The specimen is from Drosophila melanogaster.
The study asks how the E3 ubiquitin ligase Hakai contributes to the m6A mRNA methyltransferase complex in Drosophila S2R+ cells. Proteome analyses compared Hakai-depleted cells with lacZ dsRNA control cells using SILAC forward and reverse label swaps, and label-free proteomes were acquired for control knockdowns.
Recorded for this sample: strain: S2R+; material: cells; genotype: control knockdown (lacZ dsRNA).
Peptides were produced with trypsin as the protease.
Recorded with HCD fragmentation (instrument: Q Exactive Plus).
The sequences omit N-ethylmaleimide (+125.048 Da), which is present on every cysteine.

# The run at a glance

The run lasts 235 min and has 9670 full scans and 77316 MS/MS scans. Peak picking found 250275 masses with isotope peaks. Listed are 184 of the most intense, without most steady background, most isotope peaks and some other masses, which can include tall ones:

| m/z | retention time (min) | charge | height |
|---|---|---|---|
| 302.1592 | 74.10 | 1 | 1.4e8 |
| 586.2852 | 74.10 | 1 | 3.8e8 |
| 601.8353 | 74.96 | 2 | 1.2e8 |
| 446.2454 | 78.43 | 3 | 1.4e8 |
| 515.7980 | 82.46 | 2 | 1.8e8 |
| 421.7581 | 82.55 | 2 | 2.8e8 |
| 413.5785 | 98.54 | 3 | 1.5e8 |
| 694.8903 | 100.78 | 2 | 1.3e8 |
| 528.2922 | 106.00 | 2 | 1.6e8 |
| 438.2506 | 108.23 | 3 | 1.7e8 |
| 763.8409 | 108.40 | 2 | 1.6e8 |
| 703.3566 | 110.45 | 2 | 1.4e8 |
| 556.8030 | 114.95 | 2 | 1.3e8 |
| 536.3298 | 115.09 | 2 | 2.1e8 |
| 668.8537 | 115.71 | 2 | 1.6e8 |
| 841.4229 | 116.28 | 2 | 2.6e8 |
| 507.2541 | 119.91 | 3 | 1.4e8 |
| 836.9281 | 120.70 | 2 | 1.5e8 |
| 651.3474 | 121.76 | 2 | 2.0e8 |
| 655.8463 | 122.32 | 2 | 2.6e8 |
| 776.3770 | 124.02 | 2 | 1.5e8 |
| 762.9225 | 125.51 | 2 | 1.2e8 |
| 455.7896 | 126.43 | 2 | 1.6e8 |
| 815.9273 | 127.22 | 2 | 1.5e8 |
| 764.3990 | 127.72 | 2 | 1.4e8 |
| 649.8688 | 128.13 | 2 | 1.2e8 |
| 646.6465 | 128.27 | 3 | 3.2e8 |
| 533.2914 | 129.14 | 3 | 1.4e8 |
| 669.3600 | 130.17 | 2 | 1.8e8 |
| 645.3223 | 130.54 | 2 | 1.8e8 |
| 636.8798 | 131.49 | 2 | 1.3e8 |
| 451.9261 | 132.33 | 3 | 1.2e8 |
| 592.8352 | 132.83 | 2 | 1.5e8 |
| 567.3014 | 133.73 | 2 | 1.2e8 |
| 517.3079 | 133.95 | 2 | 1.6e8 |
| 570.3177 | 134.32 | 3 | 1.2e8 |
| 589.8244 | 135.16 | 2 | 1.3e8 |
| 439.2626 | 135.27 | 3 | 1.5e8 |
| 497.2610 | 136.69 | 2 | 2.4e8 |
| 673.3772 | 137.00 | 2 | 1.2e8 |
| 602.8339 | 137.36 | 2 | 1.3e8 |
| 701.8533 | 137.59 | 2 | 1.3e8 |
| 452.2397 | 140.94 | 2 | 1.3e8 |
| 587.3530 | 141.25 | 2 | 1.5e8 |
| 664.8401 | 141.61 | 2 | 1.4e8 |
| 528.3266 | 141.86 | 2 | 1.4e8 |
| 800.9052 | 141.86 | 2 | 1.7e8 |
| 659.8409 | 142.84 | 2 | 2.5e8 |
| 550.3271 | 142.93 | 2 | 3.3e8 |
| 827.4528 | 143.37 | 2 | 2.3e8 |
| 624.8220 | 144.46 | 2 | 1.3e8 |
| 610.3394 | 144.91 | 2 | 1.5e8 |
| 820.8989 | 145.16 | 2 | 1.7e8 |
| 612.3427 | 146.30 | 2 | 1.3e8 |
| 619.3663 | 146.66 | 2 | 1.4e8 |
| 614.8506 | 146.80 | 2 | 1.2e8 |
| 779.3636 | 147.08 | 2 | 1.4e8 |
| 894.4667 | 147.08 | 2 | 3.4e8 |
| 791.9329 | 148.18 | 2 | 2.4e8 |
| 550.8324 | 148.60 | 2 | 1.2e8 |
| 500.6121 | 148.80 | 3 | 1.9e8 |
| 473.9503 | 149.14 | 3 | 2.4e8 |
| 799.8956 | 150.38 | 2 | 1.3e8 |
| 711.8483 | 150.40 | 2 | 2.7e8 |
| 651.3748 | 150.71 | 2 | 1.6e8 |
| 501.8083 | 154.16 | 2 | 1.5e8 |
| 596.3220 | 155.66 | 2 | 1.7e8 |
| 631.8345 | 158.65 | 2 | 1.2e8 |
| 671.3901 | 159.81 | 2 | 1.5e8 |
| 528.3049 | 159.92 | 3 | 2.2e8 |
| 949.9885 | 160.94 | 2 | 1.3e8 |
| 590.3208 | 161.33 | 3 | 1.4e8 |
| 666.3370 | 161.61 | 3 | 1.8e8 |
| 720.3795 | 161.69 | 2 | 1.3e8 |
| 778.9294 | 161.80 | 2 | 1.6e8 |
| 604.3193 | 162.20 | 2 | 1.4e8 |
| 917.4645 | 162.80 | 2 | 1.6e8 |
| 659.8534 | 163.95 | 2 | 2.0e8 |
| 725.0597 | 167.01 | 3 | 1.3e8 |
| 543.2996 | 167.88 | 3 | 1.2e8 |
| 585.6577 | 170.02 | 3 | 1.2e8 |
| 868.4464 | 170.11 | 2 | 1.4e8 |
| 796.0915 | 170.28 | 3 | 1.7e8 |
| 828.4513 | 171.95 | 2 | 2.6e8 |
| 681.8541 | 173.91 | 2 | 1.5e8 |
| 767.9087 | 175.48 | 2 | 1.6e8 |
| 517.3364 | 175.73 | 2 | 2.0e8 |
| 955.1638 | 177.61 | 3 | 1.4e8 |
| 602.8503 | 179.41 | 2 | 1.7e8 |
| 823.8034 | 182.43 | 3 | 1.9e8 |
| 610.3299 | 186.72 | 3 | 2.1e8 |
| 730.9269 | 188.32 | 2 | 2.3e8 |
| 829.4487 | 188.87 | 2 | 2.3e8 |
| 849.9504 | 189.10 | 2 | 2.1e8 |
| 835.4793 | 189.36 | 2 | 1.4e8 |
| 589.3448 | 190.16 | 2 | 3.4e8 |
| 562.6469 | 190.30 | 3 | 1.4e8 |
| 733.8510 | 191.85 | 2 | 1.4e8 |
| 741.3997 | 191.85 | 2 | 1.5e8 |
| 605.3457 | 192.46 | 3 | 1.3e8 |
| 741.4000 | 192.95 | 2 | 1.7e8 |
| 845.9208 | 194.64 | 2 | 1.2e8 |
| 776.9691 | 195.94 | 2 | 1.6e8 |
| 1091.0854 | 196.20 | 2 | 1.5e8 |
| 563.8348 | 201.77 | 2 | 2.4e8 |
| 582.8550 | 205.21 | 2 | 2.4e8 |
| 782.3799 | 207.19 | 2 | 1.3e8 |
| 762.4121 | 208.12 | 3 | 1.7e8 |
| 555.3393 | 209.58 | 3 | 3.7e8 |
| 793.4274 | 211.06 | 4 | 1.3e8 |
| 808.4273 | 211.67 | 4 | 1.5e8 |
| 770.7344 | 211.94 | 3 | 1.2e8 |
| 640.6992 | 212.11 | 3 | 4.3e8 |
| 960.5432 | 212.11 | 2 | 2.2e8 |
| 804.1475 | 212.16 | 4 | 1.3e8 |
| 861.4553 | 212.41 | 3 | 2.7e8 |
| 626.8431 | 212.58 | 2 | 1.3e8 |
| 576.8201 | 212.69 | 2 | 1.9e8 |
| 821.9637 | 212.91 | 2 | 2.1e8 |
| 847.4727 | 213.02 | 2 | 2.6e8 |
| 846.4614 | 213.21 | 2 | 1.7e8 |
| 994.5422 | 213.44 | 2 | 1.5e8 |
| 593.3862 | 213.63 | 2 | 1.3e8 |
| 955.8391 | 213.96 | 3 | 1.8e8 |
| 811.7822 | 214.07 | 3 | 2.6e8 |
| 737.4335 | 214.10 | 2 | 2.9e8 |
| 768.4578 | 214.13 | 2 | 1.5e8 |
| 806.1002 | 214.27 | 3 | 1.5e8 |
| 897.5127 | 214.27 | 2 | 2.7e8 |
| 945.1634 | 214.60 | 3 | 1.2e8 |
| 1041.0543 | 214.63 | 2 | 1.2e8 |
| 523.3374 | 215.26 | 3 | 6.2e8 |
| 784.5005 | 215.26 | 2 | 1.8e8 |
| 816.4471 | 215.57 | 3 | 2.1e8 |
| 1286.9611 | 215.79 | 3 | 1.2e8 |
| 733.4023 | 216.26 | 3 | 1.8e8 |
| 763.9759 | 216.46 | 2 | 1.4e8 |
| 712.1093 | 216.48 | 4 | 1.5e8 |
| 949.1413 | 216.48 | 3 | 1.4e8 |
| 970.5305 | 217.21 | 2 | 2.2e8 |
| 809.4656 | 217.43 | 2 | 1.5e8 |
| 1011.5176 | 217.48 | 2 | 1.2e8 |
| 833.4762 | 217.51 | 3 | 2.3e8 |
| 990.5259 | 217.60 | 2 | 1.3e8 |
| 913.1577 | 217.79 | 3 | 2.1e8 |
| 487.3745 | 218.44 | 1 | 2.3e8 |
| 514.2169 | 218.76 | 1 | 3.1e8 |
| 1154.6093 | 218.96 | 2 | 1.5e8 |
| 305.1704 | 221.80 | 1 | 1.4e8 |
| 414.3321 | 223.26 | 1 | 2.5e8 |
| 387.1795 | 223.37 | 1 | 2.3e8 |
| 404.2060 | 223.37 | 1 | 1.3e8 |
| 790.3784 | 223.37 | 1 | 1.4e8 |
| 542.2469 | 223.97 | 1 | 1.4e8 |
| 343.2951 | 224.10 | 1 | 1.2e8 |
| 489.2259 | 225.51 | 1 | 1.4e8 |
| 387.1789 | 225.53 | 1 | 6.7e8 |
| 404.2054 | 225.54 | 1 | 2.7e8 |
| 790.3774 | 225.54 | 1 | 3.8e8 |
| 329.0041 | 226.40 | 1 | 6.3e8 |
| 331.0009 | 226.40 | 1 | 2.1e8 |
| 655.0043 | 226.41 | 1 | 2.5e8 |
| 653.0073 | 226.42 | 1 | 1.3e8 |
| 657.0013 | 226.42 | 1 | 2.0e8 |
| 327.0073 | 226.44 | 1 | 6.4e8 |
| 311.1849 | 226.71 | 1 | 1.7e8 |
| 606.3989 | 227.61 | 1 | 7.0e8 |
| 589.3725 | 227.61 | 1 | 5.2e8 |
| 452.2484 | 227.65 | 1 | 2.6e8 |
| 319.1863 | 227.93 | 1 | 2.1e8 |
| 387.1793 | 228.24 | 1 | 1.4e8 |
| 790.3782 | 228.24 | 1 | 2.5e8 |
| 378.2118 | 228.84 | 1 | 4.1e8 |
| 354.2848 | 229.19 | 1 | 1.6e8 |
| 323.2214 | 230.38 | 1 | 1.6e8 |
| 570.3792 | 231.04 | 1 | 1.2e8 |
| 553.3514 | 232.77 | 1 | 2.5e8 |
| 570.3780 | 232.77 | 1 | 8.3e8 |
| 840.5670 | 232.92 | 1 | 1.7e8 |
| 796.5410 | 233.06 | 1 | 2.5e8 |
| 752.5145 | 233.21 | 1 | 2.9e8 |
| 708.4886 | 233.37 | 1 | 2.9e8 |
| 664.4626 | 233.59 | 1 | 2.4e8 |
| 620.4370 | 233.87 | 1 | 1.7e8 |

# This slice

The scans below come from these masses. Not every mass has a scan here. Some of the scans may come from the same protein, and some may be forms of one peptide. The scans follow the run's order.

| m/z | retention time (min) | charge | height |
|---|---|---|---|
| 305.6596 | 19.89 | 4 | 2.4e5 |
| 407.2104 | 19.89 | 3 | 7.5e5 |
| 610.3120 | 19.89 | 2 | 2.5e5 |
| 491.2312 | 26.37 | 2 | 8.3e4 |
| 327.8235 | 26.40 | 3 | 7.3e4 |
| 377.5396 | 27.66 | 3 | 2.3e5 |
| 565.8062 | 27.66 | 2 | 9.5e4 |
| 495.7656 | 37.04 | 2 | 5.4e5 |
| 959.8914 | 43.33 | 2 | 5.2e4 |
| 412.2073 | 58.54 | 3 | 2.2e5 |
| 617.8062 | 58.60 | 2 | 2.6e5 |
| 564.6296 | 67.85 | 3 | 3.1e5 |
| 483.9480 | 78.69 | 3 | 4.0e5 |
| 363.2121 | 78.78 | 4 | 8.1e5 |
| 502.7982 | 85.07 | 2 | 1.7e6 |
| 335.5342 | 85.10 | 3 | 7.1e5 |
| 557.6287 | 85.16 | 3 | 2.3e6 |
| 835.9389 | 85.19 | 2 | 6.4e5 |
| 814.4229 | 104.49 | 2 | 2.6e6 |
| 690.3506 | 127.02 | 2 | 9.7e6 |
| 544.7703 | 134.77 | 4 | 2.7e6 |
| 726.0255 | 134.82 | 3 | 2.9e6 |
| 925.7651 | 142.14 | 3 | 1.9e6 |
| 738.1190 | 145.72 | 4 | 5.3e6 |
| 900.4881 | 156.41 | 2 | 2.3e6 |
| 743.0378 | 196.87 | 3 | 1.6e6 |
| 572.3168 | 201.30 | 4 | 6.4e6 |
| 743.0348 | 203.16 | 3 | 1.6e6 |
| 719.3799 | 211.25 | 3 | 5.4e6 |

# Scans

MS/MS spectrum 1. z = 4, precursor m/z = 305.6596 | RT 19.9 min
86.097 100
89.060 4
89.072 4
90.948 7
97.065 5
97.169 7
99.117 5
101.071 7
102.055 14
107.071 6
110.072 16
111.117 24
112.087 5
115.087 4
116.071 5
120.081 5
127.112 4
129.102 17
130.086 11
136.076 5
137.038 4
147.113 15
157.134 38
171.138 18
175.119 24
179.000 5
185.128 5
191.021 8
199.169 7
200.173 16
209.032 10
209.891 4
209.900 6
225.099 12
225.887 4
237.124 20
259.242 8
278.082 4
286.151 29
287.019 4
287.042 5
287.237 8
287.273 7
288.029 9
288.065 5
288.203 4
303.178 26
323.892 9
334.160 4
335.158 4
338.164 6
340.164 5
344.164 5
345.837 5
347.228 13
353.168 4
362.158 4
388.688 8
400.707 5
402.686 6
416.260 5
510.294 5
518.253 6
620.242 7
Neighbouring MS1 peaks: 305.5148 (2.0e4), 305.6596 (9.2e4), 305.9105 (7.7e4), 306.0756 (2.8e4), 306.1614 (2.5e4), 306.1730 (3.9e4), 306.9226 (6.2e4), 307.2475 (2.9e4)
Fragment ions: {"y1 +R": 175.119, "y2 +Q": 303.178, "y3 +L": 416.260, "y8^2": 518.253, "y8^3": 345.837, "b2 +AI": 185.128, "b6^2": 338.164, "b7^2 +E": 402.686, "y2-NH3": 286.151, "a2": 157.134, "internal-SH": 225.099, "internal-SHH": 362.158, "imm(L/I)": 86.097, "imm(Q)": 101.071, "imm(E)": 102.055, "imm(H)": 110.072, "imm(R-NH3)": 112.087}
Top hit: AISHHEELQR, probability 0.99
Source protein: Centrosomin (cnn, P54623)

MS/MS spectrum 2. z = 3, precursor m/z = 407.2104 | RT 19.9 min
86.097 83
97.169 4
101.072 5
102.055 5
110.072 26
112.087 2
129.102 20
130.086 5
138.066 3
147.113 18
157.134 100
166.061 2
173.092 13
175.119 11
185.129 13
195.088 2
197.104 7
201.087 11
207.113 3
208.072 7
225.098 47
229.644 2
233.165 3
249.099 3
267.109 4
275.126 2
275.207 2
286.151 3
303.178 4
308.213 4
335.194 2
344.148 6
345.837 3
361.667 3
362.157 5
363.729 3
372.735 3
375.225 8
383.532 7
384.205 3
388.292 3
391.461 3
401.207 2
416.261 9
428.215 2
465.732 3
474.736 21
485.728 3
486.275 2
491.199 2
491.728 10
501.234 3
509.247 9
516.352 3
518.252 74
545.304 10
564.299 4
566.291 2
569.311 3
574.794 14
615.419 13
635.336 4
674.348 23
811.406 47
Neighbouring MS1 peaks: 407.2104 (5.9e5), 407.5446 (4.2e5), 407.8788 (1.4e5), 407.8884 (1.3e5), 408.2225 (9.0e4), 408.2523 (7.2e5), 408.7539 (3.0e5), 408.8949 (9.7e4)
The same neutral mass as scan 1, at another charge and at about the same time. Recurring here: that scan's b2, y1, y2, y3, y8^2 and y8^3.
Fragment ions: {"y1 +R": 175.119, "y2 +Q": 303.178, "y3 +L": 416.261, "y4 +E": 545.304, "y5 +E": 674.348, "y6 +H": 811.406, "y7^2 +H": 474.736, "y8^2 +S": 518.252, "y8^3": 345.837, "y9^2 +I": 574.794, "y9^3": 383.532, "b2 +AI": 185.129, "y2-NH3": 286.151, "y7-H2O^2": 465.732, "y8-H2O^2": 509.247, "a2": 157.134, "parent-H2O^3": 401.207, "internal-SH-CO": 197.104, "internal-SH": 225.098, "internal-HE-H2O": 249.099, "internal-HE": 267.109, "internal-HH": 275.126, "internal-SHH-H2O": 344.148, "internal-SHH": 362.157, "internal-SHHE": 491.199, "imm(L/I)": 86.097, "imm(Q)": 101.072, "imm(E)": 102.055, "imm(H)": 110.072, "imm(R-NH3)": 112.087}
Top hit: AISHHEELQR, probability 0.99
Source protein: Centrosomin (cnn, P54623)

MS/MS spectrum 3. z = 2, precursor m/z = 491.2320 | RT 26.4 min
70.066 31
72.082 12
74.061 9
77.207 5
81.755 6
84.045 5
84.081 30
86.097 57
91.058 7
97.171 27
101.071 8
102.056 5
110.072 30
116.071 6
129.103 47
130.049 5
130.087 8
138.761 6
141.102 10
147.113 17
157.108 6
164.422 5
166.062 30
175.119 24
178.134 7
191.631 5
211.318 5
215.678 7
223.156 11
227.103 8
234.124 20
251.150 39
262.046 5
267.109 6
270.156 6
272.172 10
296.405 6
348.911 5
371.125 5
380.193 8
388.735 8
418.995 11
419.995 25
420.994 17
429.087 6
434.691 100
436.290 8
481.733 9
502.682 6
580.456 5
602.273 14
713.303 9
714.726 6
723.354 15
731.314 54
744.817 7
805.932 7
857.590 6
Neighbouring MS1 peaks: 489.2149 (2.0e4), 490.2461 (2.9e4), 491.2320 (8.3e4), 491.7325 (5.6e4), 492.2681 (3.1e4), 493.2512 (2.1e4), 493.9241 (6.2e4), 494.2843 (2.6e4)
Fragment ions: {"y1 +R": 175.119, "y4 +QAC": 602.273, "y5 +E": 731.314, "y6^2 +H": 434.691, "b2 +IH": 251.150, "b3 +E": 380.193, "y1-H2O": 157.108, "y5-H2O": 713.303, "a2": 223.156, "internal-HE": 267.109, "imm(E-H2O)": 84.045, "imm(L/I)": 86.097, "imm(Q)": 101.071, "imm(E)": 102.056, "imm(H)": 110.072}
Top hit: IHEQACR, probability 0.90
Source protein: Centrosomin (cnn, P54623)

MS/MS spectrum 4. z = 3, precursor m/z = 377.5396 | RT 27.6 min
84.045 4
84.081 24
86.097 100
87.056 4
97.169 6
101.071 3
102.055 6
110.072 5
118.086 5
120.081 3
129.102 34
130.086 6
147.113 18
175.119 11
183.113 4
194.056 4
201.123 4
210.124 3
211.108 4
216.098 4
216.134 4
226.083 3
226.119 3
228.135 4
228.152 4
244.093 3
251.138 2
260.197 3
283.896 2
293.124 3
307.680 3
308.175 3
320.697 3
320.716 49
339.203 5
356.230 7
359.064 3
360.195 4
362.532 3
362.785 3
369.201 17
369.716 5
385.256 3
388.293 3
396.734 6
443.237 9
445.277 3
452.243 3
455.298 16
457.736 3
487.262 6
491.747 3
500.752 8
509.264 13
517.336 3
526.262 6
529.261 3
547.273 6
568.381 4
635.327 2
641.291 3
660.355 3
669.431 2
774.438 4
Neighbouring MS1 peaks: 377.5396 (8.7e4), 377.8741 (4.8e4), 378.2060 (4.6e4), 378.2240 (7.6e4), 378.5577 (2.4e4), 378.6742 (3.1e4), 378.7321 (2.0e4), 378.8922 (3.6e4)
Fragment ions: {"y1 +K": 147.113, "y2 +I": 260.197, "y3 +K": 388.293, "y4 +E": 517.336, "y6 +QE": 774.438, "y7^2 +E": 452.243, "y8^2 +N": 509.264, "b2 +IN": 228.135, "y1-H2O": 129.102, "y1-NH3": 130.086, "y7-H2O^2": 443.237, "y8-NH3^2": 500.752, "b2-H2O": 210.124, "b2-NH3": 211.108, "imm(E-H2O)": 84.045, "imm(K-NH3)": 84.081, "imm(L/I)": 86.097, "imm(N)": 87.056, "imm(Q)": 101.071, "imm(E)": 102.055}
Top hit: INEQEEKIK, probability 0.99
Source protein: Centrosomin (cnn, P54623)

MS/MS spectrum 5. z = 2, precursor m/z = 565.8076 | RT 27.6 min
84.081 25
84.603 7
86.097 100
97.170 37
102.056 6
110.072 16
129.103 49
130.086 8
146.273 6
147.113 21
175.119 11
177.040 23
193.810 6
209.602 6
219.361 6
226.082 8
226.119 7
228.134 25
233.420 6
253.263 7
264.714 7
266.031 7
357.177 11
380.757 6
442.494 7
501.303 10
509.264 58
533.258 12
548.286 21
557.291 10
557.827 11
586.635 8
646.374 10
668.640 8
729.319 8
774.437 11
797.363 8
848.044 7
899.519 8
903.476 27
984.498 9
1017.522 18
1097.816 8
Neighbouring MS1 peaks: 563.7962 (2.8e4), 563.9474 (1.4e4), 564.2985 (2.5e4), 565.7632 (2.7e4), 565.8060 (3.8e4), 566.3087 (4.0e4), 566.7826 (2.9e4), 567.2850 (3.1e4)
The same neutral mass as scan 4, in a different charge state and at about the same time. Recurring here: scan 4's b2, y1, y6 and y8^2.
Fragment ions: {"y1 +K": 147.113, "y5": 646.374, "y6 +Q": 774.437, "y7 +E": 903.476, "y8 +N": 1017.522, "y8^2": 509.264, "b2 +IN": 228.134, "b3 +E": 357.177, "b8": 984.498, "y1-H2O": 129.103, "y1-NH3": 130.086, "parent-NH3^2": 557.291, "imm(K-NH3)": 84.081, "imm(L/I)": 86.097, "imm(E)": 102.056}
Top hit: INEQEEKIK, probability 0.99
Source protein: Centrosomin (cnn, P54623)

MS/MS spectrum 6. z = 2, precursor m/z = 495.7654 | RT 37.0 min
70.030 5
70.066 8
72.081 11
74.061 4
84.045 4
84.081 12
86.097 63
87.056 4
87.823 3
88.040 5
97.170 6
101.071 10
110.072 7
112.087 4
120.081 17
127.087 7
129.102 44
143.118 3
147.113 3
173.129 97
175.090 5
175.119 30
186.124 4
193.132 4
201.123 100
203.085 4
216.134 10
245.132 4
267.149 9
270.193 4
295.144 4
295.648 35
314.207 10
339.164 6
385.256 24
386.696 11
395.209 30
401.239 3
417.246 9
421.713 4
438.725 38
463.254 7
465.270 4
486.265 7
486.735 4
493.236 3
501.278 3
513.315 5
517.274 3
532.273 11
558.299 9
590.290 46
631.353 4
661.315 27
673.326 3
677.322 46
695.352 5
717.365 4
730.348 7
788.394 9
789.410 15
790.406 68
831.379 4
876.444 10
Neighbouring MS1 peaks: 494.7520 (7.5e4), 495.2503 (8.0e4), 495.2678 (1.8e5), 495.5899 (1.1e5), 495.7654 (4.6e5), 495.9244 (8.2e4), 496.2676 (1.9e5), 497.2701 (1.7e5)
Fragment ions: {"y1 +R": 175.119, "y5": 493.236, "y6 +P": 590.290, "y6^2": 295.648, "y7 +S": 677.322, "y7^2": 339.164, "y8 +I": 790.406, "b2 +TV": 201.123, "b3 +I": 314.207, "b4 +S": 401.239, "a1": 74.061, "a2": 173.129, "imm(P)": 70.066, "imm(V)": 72.081, "imm(L/I)": 86.097, "imm(R-NH3)": 112.087}
Top hit: TVISPSSSGR, probability 0.99
Source protein: Centrosomin (cnn, P54623)

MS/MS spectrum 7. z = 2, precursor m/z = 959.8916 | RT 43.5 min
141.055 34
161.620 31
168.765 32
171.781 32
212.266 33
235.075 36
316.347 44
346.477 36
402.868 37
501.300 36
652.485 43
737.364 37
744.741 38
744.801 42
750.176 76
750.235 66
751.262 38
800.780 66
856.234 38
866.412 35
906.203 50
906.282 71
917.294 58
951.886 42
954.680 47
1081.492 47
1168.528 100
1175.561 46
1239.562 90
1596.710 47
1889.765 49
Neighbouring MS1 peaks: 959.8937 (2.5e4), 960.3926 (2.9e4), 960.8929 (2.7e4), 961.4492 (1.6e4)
Fragment ions: {"y6": 737.364, "y7 +E": 866.412, "y9 +SQ": 1081.492, "y10 +S": 1168.528, "y11 +A": 1239.562, "b2 +SM(ox)": 235.075, "b7": 751.262, "y11-CH4SO": 1175.561}
Top hit: SM(ox)SDNEASSQEM(ox)STNLR, probability 0.90
Source protein: Centrosomin (cnn, P54623)

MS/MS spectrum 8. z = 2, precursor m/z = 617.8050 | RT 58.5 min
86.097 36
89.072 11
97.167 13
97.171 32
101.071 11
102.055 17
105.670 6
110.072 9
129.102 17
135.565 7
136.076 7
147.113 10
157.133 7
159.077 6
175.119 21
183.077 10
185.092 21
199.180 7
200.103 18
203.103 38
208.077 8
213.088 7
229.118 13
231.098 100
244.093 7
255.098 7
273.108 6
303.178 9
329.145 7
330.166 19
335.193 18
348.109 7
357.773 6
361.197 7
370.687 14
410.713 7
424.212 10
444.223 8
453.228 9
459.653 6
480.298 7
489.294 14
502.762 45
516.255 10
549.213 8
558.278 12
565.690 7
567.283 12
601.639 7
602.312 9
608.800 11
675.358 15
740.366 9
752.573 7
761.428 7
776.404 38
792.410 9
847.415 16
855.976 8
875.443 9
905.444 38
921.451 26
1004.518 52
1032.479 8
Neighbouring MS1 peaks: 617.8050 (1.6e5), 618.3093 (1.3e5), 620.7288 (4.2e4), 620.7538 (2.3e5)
Fragment ions: {"y1 +R": 175.119, "y2 +W": 361.197, "y3 +K": 489.294, "y5 +AD": 675.358, "y6 +T": 776.404, "y7 +E": 905.444, "y7^2": 453.228, "y8 +V": 1004.518, "y8^2": 502.762, "y9^2 +E": 567.283, "b2 +TE": 231.098, "b3 +V": 330.166, "y7-H2O^2": 444.223, "y9-H2O^2": 558.278, "b2-H2O": 213.088, "a2": 203.103, "parent-H2O^2": 608.800, "internal-EV": 229.118, "imm(E)": 102.055}
Top hit: TEVETADKWR, probability 0.99
Source protein: Centrosomin (cnn, P54623)

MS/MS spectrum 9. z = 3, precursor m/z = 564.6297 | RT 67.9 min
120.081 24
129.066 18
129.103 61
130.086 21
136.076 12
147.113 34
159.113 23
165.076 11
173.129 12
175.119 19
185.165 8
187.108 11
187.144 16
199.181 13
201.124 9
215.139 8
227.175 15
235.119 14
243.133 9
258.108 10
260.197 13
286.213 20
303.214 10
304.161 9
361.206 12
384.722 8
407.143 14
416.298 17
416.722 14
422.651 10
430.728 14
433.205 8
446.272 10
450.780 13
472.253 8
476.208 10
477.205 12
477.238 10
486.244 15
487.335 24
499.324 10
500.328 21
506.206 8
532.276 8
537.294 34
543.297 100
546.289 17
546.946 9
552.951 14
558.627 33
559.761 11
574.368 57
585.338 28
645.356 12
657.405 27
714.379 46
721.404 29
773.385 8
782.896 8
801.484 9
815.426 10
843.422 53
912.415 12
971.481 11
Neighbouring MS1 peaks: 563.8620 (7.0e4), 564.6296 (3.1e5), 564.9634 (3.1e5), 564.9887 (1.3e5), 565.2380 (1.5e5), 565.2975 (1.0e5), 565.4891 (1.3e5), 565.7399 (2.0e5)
Fragment ions: {"y1 +K": 147.113, "y2 +R": 303.214, "y3 +L": 416.298, "y4 +A": 487.335, "y5 +S": 574.368, "y6 +M(ox)": 721.404, "y6^2": 361.206, "b2 +SV": 187.108, "b4 +RE": 472.253, "b5 +L": 585.338, "b6 +E": 714.379, "b7 +E": 843.422, "b8 +Q": 971.481, "b8^2": 486.244, "b9^2 +M(ox)": 559.761, "b13^2": 773.385, "y1-H2O": 129.103, "y1-NH3": 130.086, "y6-CH4SO": 657.405, "y7-NH3^2": 416.722, "b8-H2O^2": 477.238, "a2": 159.113, "a7": 815.426, "parent-CH4SO^3": 543.297, "parent-H2O^3": 558.627, "internal-EL-CO": 215.139, "internal-EL": 243.133, "internal-EQ": 258.108}
Top hit: SVRELEEQM(ox)SALRK, probability 0.99
Source protein: Centrosomin (cnn, P54623)

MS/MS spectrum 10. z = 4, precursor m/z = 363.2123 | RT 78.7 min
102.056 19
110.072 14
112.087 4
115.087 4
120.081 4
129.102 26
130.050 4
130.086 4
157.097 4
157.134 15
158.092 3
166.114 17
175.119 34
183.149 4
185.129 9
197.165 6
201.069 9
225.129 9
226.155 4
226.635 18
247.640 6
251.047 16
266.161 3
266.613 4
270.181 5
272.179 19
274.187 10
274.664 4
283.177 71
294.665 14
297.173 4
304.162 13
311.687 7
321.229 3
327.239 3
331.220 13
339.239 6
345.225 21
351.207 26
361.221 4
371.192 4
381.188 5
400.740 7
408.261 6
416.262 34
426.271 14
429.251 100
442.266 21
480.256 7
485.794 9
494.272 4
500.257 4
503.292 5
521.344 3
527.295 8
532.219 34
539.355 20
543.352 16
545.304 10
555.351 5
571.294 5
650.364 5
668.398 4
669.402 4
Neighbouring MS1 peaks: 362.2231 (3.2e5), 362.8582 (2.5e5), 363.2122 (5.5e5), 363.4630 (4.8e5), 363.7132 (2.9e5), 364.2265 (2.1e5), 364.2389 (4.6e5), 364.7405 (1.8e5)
Fragment ions: {"y1 +R": 175.119, "y2 +R": 331.220, "y2^2": 166.114, "y5^2 +AAD": 294.665, "y6^2 +L": 351.207, "y7^2 +V": 400.740, "y8^2 +G": 429.251, "y9^2 +L": 485.794, "b2 +HK": 266.161, "b3 +D": 381.188, "b4 +V": 480.256, "b5^2 +L": 297.173, "b6 +G": 650.364, "y1-NH3": 158.092, "y4-NH3": 500.257, "y5-NH3": 571.294, "internal-VLG": 270.181, "internal-LAAD": 371.192, "imm(H)": 110.072, "imm(R-NH3)": 112.087}
Top hit: HKDVLGVLAADRR, probability 0.99
Source protein: Centrosomin (cnn, P54623)
Looks chimeric with: KVVDICER (3+), giving y2 304.162, b3 327.239, b4 442.266, y3 532.219, b5 555.351

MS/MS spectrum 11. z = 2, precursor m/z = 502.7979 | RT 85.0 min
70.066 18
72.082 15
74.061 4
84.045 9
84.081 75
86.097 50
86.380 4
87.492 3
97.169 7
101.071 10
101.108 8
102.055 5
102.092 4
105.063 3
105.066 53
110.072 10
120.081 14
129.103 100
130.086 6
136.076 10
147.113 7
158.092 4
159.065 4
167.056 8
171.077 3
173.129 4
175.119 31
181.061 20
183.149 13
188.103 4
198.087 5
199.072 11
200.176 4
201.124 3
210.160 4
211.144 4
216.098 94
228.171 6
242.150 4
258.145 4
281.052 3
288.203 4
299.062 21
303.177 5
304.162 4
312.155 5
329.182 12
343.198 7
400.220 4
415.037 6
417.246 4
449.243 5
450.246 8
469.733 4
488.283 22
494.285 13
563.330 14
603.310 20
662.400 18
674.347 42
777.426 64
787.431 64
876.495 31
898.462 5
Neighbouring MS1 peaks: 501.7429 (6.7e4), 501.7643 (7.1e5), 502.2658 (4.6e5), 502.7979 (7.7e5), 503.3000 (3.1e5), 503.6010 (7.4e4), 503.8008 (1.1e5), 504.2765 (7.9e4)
Fragment ions: {"y1 +R": 175.119, "y2 +Q": 303.177, "y3 +F": 450.246, "y4 +L": 563.330, "y5 +V": 662.400, "y6 +D": 777.426, "y7 +V": 876.495, "b2 +KV": 228.171, "b3 +D": 343.198, "y1-NH3": 158.092, "b2-H2O": 210.160, "b2-NH3": 211.144, "a1": 101.108, "a2": 200.176, "parent-NH3^2": 494.285, "imm(V)": 72.082, "imm(Q-NH3)": 84.045, "imm(K-NH3)": 84.081, "imm(L/I)": 86.097, "imm(Q)": 101.071, "imm(F)": 120.081}
Top hit: KVDVLFQR, probability 0.99
Source protein: Centrosomin (cnn, P54623)
Looks chimeric with: SQLADALER (2+), giving b2 216.098, y2 304.162, b3 329.182, b4 400.220, y3 417.246, y4 488.283, y5 603.310, y6 674.347, y7 787.431

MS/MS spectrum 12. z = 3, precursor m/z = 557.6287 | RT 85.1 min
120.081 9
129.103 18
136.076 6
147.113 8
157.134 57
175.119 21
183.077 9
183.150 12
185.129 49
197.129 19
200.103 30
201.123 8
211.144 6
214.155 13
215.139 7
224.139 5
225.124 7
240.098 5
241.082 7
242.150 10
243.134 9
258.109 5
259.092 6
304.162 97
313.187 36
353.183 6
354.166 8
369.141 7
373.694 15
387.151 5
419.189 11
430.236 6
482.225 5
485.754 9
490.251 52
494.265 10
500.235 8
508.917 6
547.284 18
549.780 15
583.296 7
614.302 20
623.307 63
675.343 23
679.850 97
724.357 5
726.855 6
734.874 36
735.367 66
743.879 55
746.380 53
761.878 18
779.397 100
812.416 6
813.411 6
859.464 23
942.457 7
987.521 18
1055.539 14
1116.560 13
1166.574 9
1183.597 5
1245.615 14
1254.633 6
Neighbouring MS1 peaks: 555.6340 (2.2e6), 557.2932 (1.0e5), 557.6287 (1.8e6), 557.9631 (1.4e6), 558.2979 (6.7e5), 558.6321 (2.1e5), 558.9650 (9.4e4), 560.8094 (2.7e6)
Fragment ions: {"y1 +R": 175.119, "y2 +E": 304.162, "y3 +D": 419.189, "y4 +K": 547.284, "y5 +Q": 675.343, "y6 +A": 746.380, "y6^2": 373.694, "y7 +I": 859.464, "y7^2": 430.236, "y8 +Q": 987.521, "y8^2": 494.265, "y9 +E": 1116.560, "y10 +E": 1245.615, "y10^2": 623.307, "y11^2 +L": 679.850, "y12^2 +Q": 743.879, "y13^2 +A": 779.397, "b2 +IA": 185.129, "b3 +Q": 313.187, "b7": 812.416, "y8-NH3^2": 485.754, "y9-H2O^2": 549.780, "y10-H2O^2": 614.302, "y12-H2O^2": 734.874, "y12-NH3^2": 735.367, "a2": 157.134, "internal-AQ": 200.103, "internal-QL-CO": 214.155, "internal-LE-CO": 215.139, "internal-LE-H2O": 225.124, "internal-EQ-H2O": 240.098, "internal-EE-H2O": 241.082, "internal-QL": 242.150, "internal-LE": 243.134, "internal-EQ": 258.109, "internal-EE": 259.092, "internal-EEQ-H2O": 369.141, "internal-EEQ": 387.151, "internal-QLEE": 500.235}
Top hit: IAQLEEQIAQKDER, probability 0.99
Source protein: Centrosomin (cnn, P54623)

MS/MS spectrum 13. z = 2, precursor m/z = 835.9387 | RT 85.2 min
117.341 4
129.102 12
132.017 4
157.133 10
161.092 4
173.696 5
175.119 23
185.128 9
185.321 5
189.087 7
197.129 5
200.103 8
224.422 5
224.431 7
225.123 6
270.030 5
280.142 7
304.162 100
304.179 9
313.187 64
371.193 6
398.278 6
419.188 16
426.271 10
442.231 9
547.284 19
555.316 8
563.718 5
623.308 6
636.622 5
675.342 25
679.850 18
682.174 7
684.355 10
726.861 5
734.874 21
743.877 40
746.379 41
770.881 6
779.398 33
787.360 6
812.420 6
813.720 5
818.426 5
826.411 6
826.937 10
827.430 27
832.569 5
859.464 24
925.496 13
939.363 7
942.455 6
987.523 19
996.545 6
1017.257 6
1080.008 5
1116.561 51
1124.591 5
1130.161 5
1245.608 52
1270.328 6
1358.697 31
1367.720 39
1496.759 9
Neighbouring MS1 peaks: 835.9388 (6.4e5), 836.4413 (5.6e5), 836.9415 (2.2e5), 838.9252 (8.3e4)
The same neutral mass as scan 12, in a different charge state and at about the same time. Recurring here: scan 12's y7, y8, y9, y10, y10^2, y11^2, y12^2 and y13^2.
Fragment ions: {"y1 +R": 175.119, "y2 +E": 304.162, "y3 +D": 419.188, "y4 +K": 547.284, "y5 +Q": 675.342, "y6 +A": 746.379, "y7 +I": 859.464, "y8 +Q": 987.523, "y9 +E": 1116.561, "y10 +E": 1245.608, "y10^2": 623.308, "y11 +L": 1358.697, "y11^2": 679.850, "y12^2 +Q": 743.877, "y13^2 +A": 779.398, "b2 +IA": 185.128, "b3 +Q": 313.187, "b4 +L": 426.271, "b5 +E": 555.316, "b6 +E": 684.355, "b7 +Q": 812.420, "b8 +I": 925.496, "b9 +A": 996.545, "b10 +Q": 1124.591, "b12 +KD": 1367.720, "b13 +E": 1496.759, "y12-H2O^2": 734.874, "y13-NH3^2": 770.881, "a2": 157.133, "a4": 398.278, "parent-H2O^2": 826.937, "parent-NH3^2": 827.430, "internal-AQ": 200.103, "internal-QLE": 371.193, "internal-AQLE": 442.231}
Top hit: IAQLEEQIAQKDER, probability 0.99
Source protein: Centrosomin (cnn, P54623)

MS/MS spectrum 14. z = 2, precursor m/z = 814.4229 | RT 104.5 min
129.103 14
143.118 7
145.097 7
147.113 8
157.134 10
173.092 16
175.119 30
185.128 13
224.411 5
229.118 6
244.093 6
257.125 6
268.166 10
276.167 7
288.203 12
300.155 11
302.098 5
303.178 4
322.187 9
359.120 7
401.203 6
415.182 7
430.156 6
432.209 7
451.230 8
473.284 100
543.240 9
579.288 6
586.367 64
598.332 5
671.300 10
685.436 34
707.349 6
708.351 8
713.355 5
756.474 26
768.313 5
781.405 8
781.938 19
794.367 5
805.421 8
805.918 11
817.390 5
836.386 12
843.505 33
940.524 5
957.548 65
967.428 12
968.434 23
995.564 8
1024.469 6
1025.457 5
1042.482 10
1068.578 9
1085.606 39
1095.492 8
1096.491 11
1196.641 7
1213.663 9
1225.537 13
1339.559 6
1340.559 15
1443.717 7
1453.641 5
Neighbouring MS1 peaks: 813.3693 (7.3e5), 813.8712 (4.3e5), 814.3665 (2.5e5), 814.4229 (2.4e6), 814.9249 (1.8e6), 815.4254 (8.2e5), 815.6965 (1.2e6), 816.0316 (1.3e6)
Fragment ions: {"y1 +R": 175.119, "y2 +L": 288.203, "y4 +GQ": 473.284, "y5 +I": 586.367, "y6 +V": 685.436, "y7 +A": 756.474, "y8 +S": 843.505, "y9 +N": 957.548, "y10 +Q": 1085.606, "y11 +Q": 1213.663, "y13 +DD": 1443.717, "b2 +LA": 185.128, "b3 +D": 300.155, "b4 +D": 415.182, "b5 +Q": 543.240, "b6 +Q": 671.300, "b10": 1042.482, "y9-NH3": 940.524, "y10-NH3": 1068.578, "y11-NH3": 1196.641, "y11-H2O^2": 598.332, "y13-H2O^2": 713.355, "b7-NH3": 768.313, "b10-H2O": 1024.469, "b10-NH3": 1025.457, "a2": 157.134, "parent-H2O^2": 805.421, "parent-NH3^2": 805.918, "internal-DQ": 244.093, "internal-QQ": 257.125, "internal-ADD": 302.098, "internal-DDQ": 359.120, "internal-ADDQ": 430.156}
Top hit: LADDQQNSAVIGQLR, probability 0.99
Source protein: Centrosomin (cnn, P54623)

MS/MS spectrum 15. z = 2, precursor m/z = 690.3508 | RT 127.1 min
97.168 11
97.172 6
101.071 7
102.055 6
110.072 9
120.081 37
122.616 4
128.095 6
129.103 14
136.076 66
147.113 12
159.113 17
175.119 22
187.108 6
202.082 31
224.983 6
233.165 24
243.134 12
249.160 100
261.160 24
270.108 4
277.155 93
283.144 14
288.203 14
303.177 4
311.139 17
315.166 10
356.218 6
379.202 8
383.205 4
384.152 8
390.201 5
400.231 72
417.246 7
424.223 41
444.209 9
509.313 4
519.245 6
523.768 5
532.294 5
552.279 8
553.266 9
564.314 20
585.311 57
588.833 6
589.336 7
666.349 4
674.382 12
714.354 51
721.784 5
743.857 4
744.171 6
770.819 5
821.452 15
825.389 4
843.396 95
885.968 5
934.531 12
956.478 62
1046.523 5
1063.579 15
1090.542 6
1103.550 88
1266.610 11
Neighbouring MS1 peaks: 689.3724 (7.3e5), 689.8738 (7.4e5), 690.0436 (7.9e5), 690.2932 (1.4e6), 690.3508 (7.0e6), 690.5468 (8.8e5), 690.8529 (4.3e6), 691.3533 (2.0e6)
Fragment ions: {"y1 +R": 175.119, "y3 +GA": 303.177, "y4 +P": 400.231, "y6 +GQ": 585.311, "y7 +E": 714.354, "y8 +E": 843.396, "y9 +L": 956.478, "y10 +F": 1103.550, "y10^2": 552.279, "y11 +Y": 1266.610, "b2 +IY": 277.155, "b3 +F": 424.223, "b5 +LE": 666.349, "y4-NH3": 383.205, "y8-H2O": 825.389, "a2": 249.160, "internal-FL-CO": 233.165, "internal-LE": 243.134, "internal-FL": 261.160, "internal-YF-CO": 283.144, "internal-YF": 311.139, "internal-FLE": 390.201, "internal-FLEE": 519.245, "internal-YFLE": 553.266, "imm(Q)": 101.071, "imm(E)": 102.055, "imm(F)": 120.081, "imm(Y)": 136.076}
Top hit: IYFLEEGQPGAR, probability 0.99
Source protein: Centrosomin (cnn, P54623)

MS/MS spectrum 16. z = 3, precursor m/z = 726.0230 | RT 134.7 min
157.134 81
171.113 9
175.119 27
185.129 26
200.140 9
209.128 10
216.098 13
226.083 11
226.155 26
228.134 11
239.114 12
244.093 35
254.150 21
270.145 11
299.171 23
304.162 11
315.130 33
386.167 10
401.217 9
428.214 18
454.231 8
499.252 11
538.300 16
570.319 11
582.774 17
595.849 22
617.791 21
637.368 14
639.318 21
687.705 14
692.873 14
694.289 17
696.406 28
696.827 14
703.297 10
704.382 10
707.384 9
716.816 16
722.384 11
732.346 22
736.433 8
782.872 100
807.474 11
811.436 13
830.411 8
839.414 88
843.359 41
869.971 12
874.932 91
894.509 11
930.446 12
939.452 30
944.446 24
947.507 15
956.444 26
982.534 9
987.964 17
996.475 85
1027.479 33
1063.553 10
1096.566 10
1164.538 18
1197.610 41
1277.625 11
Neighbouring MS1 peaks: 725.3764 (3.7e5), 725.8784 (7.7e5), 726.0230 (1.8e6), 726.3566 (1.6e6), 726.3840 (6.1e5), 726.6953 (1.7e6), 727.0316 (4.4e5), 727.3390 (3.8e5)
Fragment ions: {"y1 +R": 175.119, "y2 +E": 304.162, "y7": 843.359, "y8 +I": 956.444, "y9 +A": 1027.479, "y10 +H": 1164.538, "y10^2": 582.774, "y11 +L": 1277.625, "y11^2": 639.318, "y12^2 +D": 696.827, "y13^2 +A": 732.346, "y14^2 +T": 782.872, "y15^2 +L": 839.414, "y16^2 +A": 874.932, "y17^2 +E": 939.452, "y18^2 +N": 996.475, "b2 +AI": 185.129, "b3 +N": 299.171, "b4 +E": 428.214, "b5 +A": 499.252, "y15-H2O^2": 830.411, "y17-H2O^2": 930.446, "y18-NH3^2": 987.964, "a2": 157.134, "internal-IG": 171.113, "internal-IN-CO": 200.140, "internal-NE-CO": 216.098, "internal-NE-H2O": 226.083, "internal-IN": 228.134, "internal-NE": 244.093, "internal-NEA": 315.130}
Top hit: AINEALTADLHAIGSHEEER, probability 0.99
Source protein: Centrosomin (cnn, P54623)

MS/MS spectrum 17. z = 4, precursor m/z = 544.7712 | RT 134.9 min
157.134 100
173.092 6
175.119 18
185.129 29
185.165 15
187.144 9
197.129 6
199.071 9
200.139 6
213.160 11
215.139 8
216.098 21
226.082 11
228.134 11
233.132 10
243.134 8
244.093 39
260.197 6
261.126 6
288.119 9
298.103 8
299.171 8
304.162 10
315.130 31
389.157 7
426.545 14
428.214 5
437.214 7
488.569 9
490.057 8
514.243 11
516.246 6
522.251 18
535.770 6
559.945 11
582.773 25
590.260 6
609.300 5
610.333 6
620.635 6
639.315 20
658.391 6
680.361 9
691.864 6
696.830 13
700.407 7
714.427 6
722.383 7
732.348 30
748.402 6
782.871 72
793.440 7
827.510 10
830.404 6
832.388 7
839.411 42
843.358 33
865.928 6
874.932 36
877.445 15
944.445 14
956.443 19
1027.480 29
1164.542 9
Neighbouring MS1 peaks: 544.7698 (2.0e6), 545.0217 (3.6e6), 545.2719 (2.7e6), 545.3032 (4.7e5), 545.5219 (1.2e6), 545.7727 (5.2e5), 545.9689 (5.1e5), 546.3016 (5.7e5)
Same neutral mass as scan 16, at another charge and at about the same time. Recurring here: that scan's y10, y10^2, y11^2, y12^2, y13^2, y14^2, y15^2 and y16^2.
Fragment ions: {"y1 +R": 175.119, "y2 +E": 304.162, "y7": 843.358, "y8 +I": 956.443, "y9 +A": 1027.480, "y9^2": 514.243, "y10 +H": 1164.542, "y10^2": 582.773, "y11^2 +L": 639.315, "y11^3": 426.545, "y12^2 +D": 696.830, "y13^2 +A": 732.348, "y13^3": 488.569, "y14^2 +T": 782.871, "y14^3": 522.251, "y15^2 +L": 839.411, "y15^3": 559.945, "y16^2 +A": 874.932, "b2 +AI": 185.129, "b3 +N": 299.171, "b4 +E": 428.214, "y15-H2O^2": 830.404, "y16-H2O^2": 865.928, "a2": 157.134, "internal-TA": 173.092, "internal-LT-CO": 187.144, "internal-LT-H2O": 197.129, "internal-IN-CO": 200.139, "internal-LT": 215.139, "internal-NE-CO": 216.098, "internal-NE-H2O": 226.082, "internal-IN": 228.134, "internal-NE": 244.093, "internal-TAD": 288.119, "internal-NEA": 315.130, "internal-ADLH": 437.214}
Top hit: AINEALTADLHAIGSHEEER, probability 0.99
Source protein: Centrosomin (cnn, P54623)

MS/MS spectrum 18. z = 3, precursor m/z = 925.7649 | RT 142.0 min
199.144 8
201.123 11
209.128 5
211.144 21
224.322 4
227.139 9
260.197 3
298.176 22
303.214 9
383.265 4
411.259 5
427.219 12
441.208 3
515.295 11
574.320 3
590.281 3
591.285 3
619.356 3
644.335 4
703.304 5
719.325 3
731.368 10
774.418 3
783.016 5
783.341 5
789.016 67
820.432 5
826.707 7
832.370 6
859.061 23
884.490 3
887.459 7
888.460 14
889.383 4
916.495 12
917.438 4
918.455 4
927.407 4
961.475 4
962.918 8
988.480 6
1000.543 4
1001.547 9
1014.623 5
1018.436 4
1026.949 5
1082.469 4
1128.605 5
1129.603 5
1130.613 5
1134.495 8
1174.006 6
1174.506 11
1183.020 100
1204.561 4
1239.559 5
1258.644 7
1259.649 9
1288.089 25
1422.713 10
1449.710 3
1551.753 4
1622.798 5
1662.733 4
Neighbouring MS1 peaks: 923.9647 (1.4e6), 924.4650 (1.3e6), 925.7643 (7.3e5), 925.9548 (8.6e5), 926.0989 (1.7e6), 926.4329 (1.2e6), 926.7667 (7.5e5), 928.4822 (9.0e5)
Fragment ions: {"y2 +RK": 303.214, "y4 +PD": 515.295, "y5 +E": 644.335, "y6 +S": 731.368, "y8 +AW": 988.480, "y10 +SE": 1204.561, "y14": 1662.733, "y15^2 +D": 889.383, "y16^2 +F": 962.918, "y17^2 +Q": 1026.949, "y19^2 +SQ": 1134.495, "y20^2 +P": 1183.020, "y21^2 +L": 1239.559, "y21^3": 826.707, "y22^2 +P": 1288.089, "y22^3": 859.061, "b2 +SL": 201.123, "b3 +P": 298.176, "b4 +L": 411.259, "y17-NH3^2": 1018.436, "y18-NH3^2": 1082.469, "y20-H2O^2": 1174.006, "y20-NH3^2": 1174.506, "a4": 383.265, "internal-LP": 211.144, "internal-PSQQ": 441.208, "internal-PSQQFD": 703.304}
Top hit: SLPLPSQQFDNQSESEAWSEPDRK, probability 0.99
Source protein: Centrosomin (cnn, P54623)

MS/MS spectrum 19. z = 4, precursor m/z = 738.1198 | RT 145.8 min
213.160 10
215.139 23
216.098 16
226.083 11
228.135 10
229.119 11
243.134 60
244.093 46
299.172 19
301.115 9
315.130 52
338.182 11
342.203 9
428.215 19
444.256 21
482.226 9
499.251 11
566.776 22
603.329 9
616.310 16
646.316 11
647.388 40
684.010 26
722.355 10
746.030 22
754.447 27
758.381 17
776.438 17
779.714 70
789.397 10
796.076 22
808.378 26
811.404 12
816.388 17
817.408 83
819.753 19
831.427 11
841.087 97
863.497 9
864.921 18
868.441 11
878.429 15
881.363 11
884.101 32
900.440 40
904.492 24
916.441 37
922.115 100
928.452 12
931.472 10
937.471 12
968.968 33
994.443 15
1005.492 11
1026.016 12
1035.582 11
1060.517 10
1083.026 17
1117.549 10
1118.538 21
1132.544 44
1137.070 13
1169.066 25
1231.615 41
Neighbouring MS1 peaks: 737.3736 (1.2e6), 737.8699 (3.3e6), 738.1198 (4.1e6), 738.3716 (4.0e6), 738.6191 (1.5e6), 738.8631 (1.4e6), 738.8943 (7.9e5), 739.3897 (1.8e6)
Fragment ions: {"y13^2": 808.378, "y14^2 +I": 864.921, "y15^2 +A": 900.440, "y16^2 +H": 968.968, "y16^3": 646.316, "y17^3 +L": 684.010, "y18^2 +D": 1083.026, "y18^3": 722.355, "y19^2 +A": 1118.538, "y19^3": 746.030, "y20^2 +T": 1169.066, "y20^3": 779.714, "y21^3 +L": 817.408, "y22^3 +A": 841.087, "y23^3 +E": 884.101, "y24^3 +N": 922.115, "b3 +AIN": 299.172, "b4 +E": 428.215, "b5 +A": 499.251, "y15-CH4SO^2": 868.441, "y20-CH4SO^2": 1137.070, "b5-NH3": 482.226, "b18-NH3^2": 928.452, "internal-LT": 215.139, "internal-NE-CO": 216.098, "internal-NE-H2O": 226.083, "internal-IN": 228.135, "internal-DL": 229.119, "internal-EL": 243.134, "internal-NE": 244.093, "internal-NEA": 315.130, "internal-VEL": 342.203}
Top hit: AINEALTADLHAIGSHEEERM(ox)VELQR isolated at M+1, probability 0.90
Source protein: Centrosomin (cnn, P54623)

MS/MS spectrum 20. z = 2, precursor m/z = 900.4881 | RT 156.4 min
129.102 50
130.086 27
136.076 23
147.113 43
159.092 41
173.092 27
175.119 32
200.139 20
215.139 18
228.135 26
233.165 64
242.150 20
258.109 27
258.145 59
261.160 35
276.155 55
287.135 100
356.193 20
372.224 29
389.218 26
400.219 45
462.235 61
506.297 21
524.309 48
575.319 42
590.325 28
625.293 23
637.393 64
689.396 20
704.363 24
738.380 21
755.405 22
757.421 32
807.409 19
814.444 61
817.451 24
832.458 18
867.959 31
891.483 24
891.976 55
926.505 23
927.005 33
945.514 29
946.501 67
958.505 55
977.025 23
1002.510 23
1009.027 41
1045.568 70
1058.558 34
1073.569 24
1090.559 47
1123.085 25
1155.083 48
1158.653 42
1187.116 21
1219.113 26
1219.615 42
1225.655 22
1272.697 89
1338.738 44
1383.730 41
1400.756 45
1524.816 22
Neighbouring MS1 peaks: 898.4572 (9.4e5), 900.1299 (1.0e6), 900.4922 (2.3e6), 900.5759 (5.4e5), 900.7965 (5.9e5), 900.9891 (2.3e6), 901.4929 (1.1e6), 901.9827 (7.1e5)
Fragment ions: {"y1 +K": 147.113, "y2 +E": 276.155, "y3 +W": 462.235, "y4 +L": 575.319, "y5 +E": 704.363, "y6 +K": 832.458, "y7 +N": 946.501, "y8 +V": 1045.568, "y9 +L": 1158.653, "y10 +N": 1272.697, "y11 +Q": 1400.756, "y12^2 +L": 757.421, "y13^2 +N": 814.444, "b2 +TA": 173.092, "b3 +N": 287.135, "b4 +L": 400.219, "b7 +QNL": 755.405, "b11": 1225.655, "b12 +L": 1338.738, "b13 +W": 1524.816, "y1-H2O": 129.102, "y1-NH3": 130.086, "y2-H2O": 258.145, "y11-NH3": 1383.730, "b6-NH3": 625.293, "b7-NH3": 738.380, "a4": 372.224, "parent-H2O^2": 891.483, "parent-NH3^2": 891.976, "internal-NL-CO": 200.139, "internal-NL": 228.135, "internal-LQ": 242.150, "internal-NLQ": 356.193, "imm(W)": 159.092}
Top hit: TANLQNLVNKELWEK, probability 0.99
Source protein: Centrosomin (cnn, P54623)
Looks chimeric with: FLQEYTPIREM(ox)SIQQQVTNISR (3+), giving y1 175.119, b2 261.160, b3 389.218, y5 590.325, y6 689.396, y7 817.451, y8 945.514, y9 1073.569

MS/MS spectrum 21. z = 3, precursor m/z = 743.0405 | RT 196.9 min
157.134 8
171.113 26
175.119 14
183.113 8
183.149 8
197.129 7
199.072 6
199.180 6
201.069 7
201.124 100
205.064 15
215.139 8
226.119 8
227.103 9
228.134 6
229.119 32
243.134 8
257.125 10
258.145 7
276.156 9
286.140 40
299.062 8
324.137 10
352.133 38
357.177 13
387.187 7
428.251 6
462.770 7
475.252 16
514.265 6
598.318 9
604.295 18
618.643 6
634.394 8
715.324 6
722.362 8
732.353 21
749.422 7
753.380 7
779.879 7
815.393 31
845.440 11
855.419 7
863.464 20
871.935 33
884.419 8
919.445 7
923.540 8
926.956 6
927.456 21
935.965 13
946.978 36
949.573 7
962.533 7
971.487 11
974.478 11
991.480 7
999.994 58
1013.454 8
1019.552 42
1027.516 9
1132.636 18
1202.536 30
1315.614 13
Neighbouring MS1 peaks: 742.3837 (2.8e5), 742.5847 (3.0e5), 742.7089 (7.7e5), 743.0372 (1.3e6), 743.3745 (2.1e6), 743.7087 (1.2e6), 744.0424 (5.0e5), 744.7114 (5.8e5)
Fragment ions: {"y2 +EK": 276.156, "y4 +AQ": 475.252, "y5 +E": 604.295, "y6 +Q": 732.353, "y7 +L": 845.440, "y8 +E": 974.478, "y9 +C": 1202.536, "y10 +I": 1315.614, "y11^2 +K": 722.362, "y12^2 +D": 779.879, "y13^2 +A": 815.393, "y14^2 +L": 871.935, "y15^2 +Q": 935.965, "y16^2 +A": 971.487, "y17^2 +G": 999.994, "b2 +DL": 229.119, "b3 +G": 286.140, "b4 +A": 357.177, "b6 +QL": 598.318, "y3-NH3": 387.187, "y6-NH3": 715.324, "y15-H2O^2": 926.956, "y15-NH3^2": 927.456, "y17-NH3^2": 991.480, "a2": 201.124, "a3": 258.145, "internal-LG": 171.113, "internal-EL-CO": 215.139, "internal-EL": 243.134, "internal-GAQ": 257.125, "internal-LADK": 428.251}
Top hit: DLGAQLADKICELQEAQEK, probability 0.90
Source protein: Centrosomin (cnn, P54623)

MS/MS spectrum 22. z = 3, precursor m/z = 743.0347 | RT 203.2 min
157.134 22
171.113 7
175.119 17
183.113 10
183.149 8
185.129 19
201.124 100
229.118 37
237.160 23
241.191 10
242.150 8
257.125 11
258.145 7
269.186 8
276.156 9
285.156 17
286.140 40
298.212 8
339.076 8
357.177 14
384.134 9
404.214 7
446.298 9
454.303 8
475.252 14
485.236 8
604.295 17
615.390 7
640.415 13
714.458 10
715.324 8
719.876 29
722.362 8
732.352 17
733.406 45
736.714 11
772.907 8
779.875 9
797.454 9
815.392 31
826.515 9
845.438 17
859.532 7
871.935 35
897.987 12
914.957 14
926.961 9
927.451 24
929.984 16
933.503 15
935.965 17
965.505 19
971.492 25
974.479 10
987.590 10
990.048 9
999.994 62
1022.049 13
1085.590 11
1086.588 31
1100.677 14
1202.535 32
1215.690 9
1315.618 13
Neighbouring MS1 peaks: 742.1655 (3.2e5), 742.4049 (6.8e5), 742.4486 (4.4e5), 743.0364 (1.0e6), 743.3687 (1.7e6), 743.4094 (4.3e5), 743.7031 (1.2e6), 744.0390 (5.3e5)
The same precursor as scan 21, but 6 min later. The peaks in common include scan 21's y10, y11^2, y12^2, y13^2, y14^2, y15^2, y16^2 and y17^2.
Fragment ions: {"y2 +EK": 276.156, "y3 +Q": 404.214, "y4 +A": 475.252, "y5 +E": 604.295, "y6 +Q": 732.352, "y7 +L": 845.438, "y8 +E": 974.479, "y9 +C": 1202.535, "y10 +I": 1315.618, "y11^2 +K": 722.362, "y12^2 +D": 779.875, "y13^2 +A": 815.392, "y14^2 +L": 871.935, "y15^2 +Q": 935.965, "y16^2 +A": 971.492, "y17^2 +G": 999.994, "b2 +DL": 229.118, "b3 +G": 286.140, "b4 +A": 357.177, "b5 +Q": 485.236, "y6-NH3": 715.324, "y15-H2O^2": 926.961, "y15-NH3^2": 927.451, "a2": 201.124, "a3": 258.145, "internal-LA-CO": 157.134, "internal-LG": 171.113, "internal-LA": 185.129, "internal-QL": 242.150, "internal-GAQ": 257.125}
Top hit: DLGAQLADKICELQEAQEK, probability 0.99
Source protein: Centrosomin (cnn, P54623)

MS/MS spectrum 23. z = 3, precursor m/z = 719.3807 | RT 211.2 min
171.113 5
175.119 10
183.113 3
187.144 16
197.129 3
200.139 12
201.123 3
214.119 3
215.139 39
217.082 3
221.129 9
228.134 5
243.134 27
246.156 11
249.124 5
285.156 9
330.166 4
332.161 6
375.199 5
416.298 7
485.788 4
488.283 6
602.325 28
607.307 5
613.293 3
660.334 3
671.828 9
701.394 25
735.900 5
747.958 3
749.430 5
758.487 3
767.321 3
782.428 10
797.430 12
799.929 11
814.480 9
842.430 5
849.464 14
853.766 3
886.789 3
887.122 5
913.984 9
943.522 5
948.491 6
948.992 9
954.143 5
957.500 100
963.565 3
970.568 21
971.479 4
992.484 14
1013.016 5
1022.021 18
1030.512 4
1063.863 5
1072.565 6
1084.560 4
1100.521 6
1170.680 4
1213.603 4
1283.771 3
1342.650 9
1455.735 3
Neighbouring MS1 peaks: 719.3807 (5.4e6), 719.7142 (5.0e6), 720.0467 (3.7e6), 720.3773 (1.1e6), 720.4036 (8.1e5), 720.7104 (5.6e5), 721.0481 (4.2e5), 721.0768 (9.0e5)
Fragment ions: {"y1 +R": 175.119, "y2 +A": 246.156, "y3 +E": 375.199, "y4 +I": 488.283, "y5 +N": 602.325, "y6 +V": 701.394, "y7 +L": 814.480, "y8 +E": 943.522, "y9 +E": 1072.565, "y12^2 +RLE": 735.900, "y13^2 +Q": 799.929, "y14^2 +V": 849.464, "y15^2 +E": 913.984, "y16^2 +S": 957.500, "y17^2 +E": 1022.021, "b2 +LE": 243.134, "b3 +S": 330.166, "b7": 842.430, "b9 +LE": 1084.560, "b10 +E": 1213.603, "b10^2": 607.307, "b11 +E": 1342.650, "b11^2": 671.828, "b12 +L": 1455.735, "y16-H2O^2": 948.491, "y16-NH3^2": 948.992, "y17-H2O^2": 1013.016, "a2": 215.139, "internal-VQ-CO": 200.139, "internal-VN": 214.119, "internal-ES": 217.082, "internal-VQ": 228.134}
Top hit: LESEVQRLEEELVNIEAR, probability 0.99
Source protein: Centrosomin (cnn, P54623)

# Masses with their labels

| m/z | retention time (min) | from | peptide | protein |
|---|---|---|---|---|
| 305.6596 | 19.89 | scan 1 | AISHHEELQR | cnn |
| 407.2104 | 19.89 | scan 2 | AISHHEELQR | cnn |
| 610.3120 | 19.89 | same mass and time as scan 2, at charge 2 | AISHHEELQR | cnn |
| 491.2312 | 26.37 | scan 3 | IHEQACR | cnn |
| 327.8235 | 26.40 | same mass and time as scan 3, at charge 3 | IHEQACR | cnn |
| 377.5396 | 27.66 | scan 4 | INEQEEKIK | cnn |
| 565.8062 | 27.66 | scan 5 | INEQEEKIK | cnn |
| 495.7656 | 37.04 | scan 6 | TVISPSSSGR | cnn |
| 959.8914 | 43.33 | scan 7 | SM(ox)SDNEASSQEM(ox)STNLR | cnn |
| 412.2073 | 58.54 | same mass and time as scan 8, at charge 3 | TEVETADKWR | cnn |
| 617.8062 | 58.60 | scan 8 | TEVETADKWR | cnn |
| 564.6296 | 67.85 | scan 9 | SVRELEEQM(ox)SALRK | cnn |
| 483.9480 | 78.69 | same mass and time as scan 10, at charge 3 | HKDVLGVLAADRR | cnn |
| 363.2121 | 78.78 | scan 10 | HKDVLGVLAADRR | cnn |
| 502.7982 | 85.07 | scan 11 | KVDVLFQR | cnn |
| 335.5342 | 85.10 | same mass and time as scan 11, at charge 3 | KVDVLFQR | cnn |
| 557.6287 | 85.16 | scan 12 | IAQLEEQIAQKDER | cnn |
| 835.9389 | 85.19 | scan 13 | IAQLEEQIAQKDER | cnn |
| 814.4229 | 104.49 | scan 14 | LADDQQNSAVIGQLR | cnn |
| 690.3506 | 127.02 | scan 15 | IYFLEEGQPGAR | cnn |
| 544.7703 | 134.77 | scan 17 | AINEALTADLHAIGSHEEER | cnn |
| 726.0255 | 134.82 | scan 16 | AINEALTADLHAIGSHEEER | cnn |
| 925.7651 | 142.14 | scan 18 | SLPLPSQQFDNQSESEAWSEPDRK | cnn |
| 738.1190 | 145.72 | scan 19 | AINEALTADLHAIGSHEEERM(ox)VELQR isolated at M+1 | cnn |
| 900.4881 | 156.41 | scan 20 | TANLQNLVNKELWEK | cnn |
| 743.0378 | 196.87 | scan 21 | DLGAQLADKICELQEAQEK | cnn |
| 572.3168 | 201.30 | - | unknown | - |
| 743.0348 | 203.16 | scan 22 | DLGAQLADKICELQEAQEK | cnn |
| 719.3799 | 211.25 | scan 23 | LESEVQRLEEELVNIEAR | cnn |

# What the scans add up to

- Scans 1, 2, 3, 4, 5, 6, 7, 8, 9, 10, 11, 12, 13, 14, 15, 16, 17, 18, 19, 20, 21, 22 and 23: 18 peptides of Centrosomin (cnn, P54623). These scans cover residues 41-54, 63-74, 113-122, 164-181, 466-484, 491-497, 533-559, 566-574, 584-598, 651-673, 681-690, 717-729, 828-851, 896-909 and 943-968 of its 1320 residues.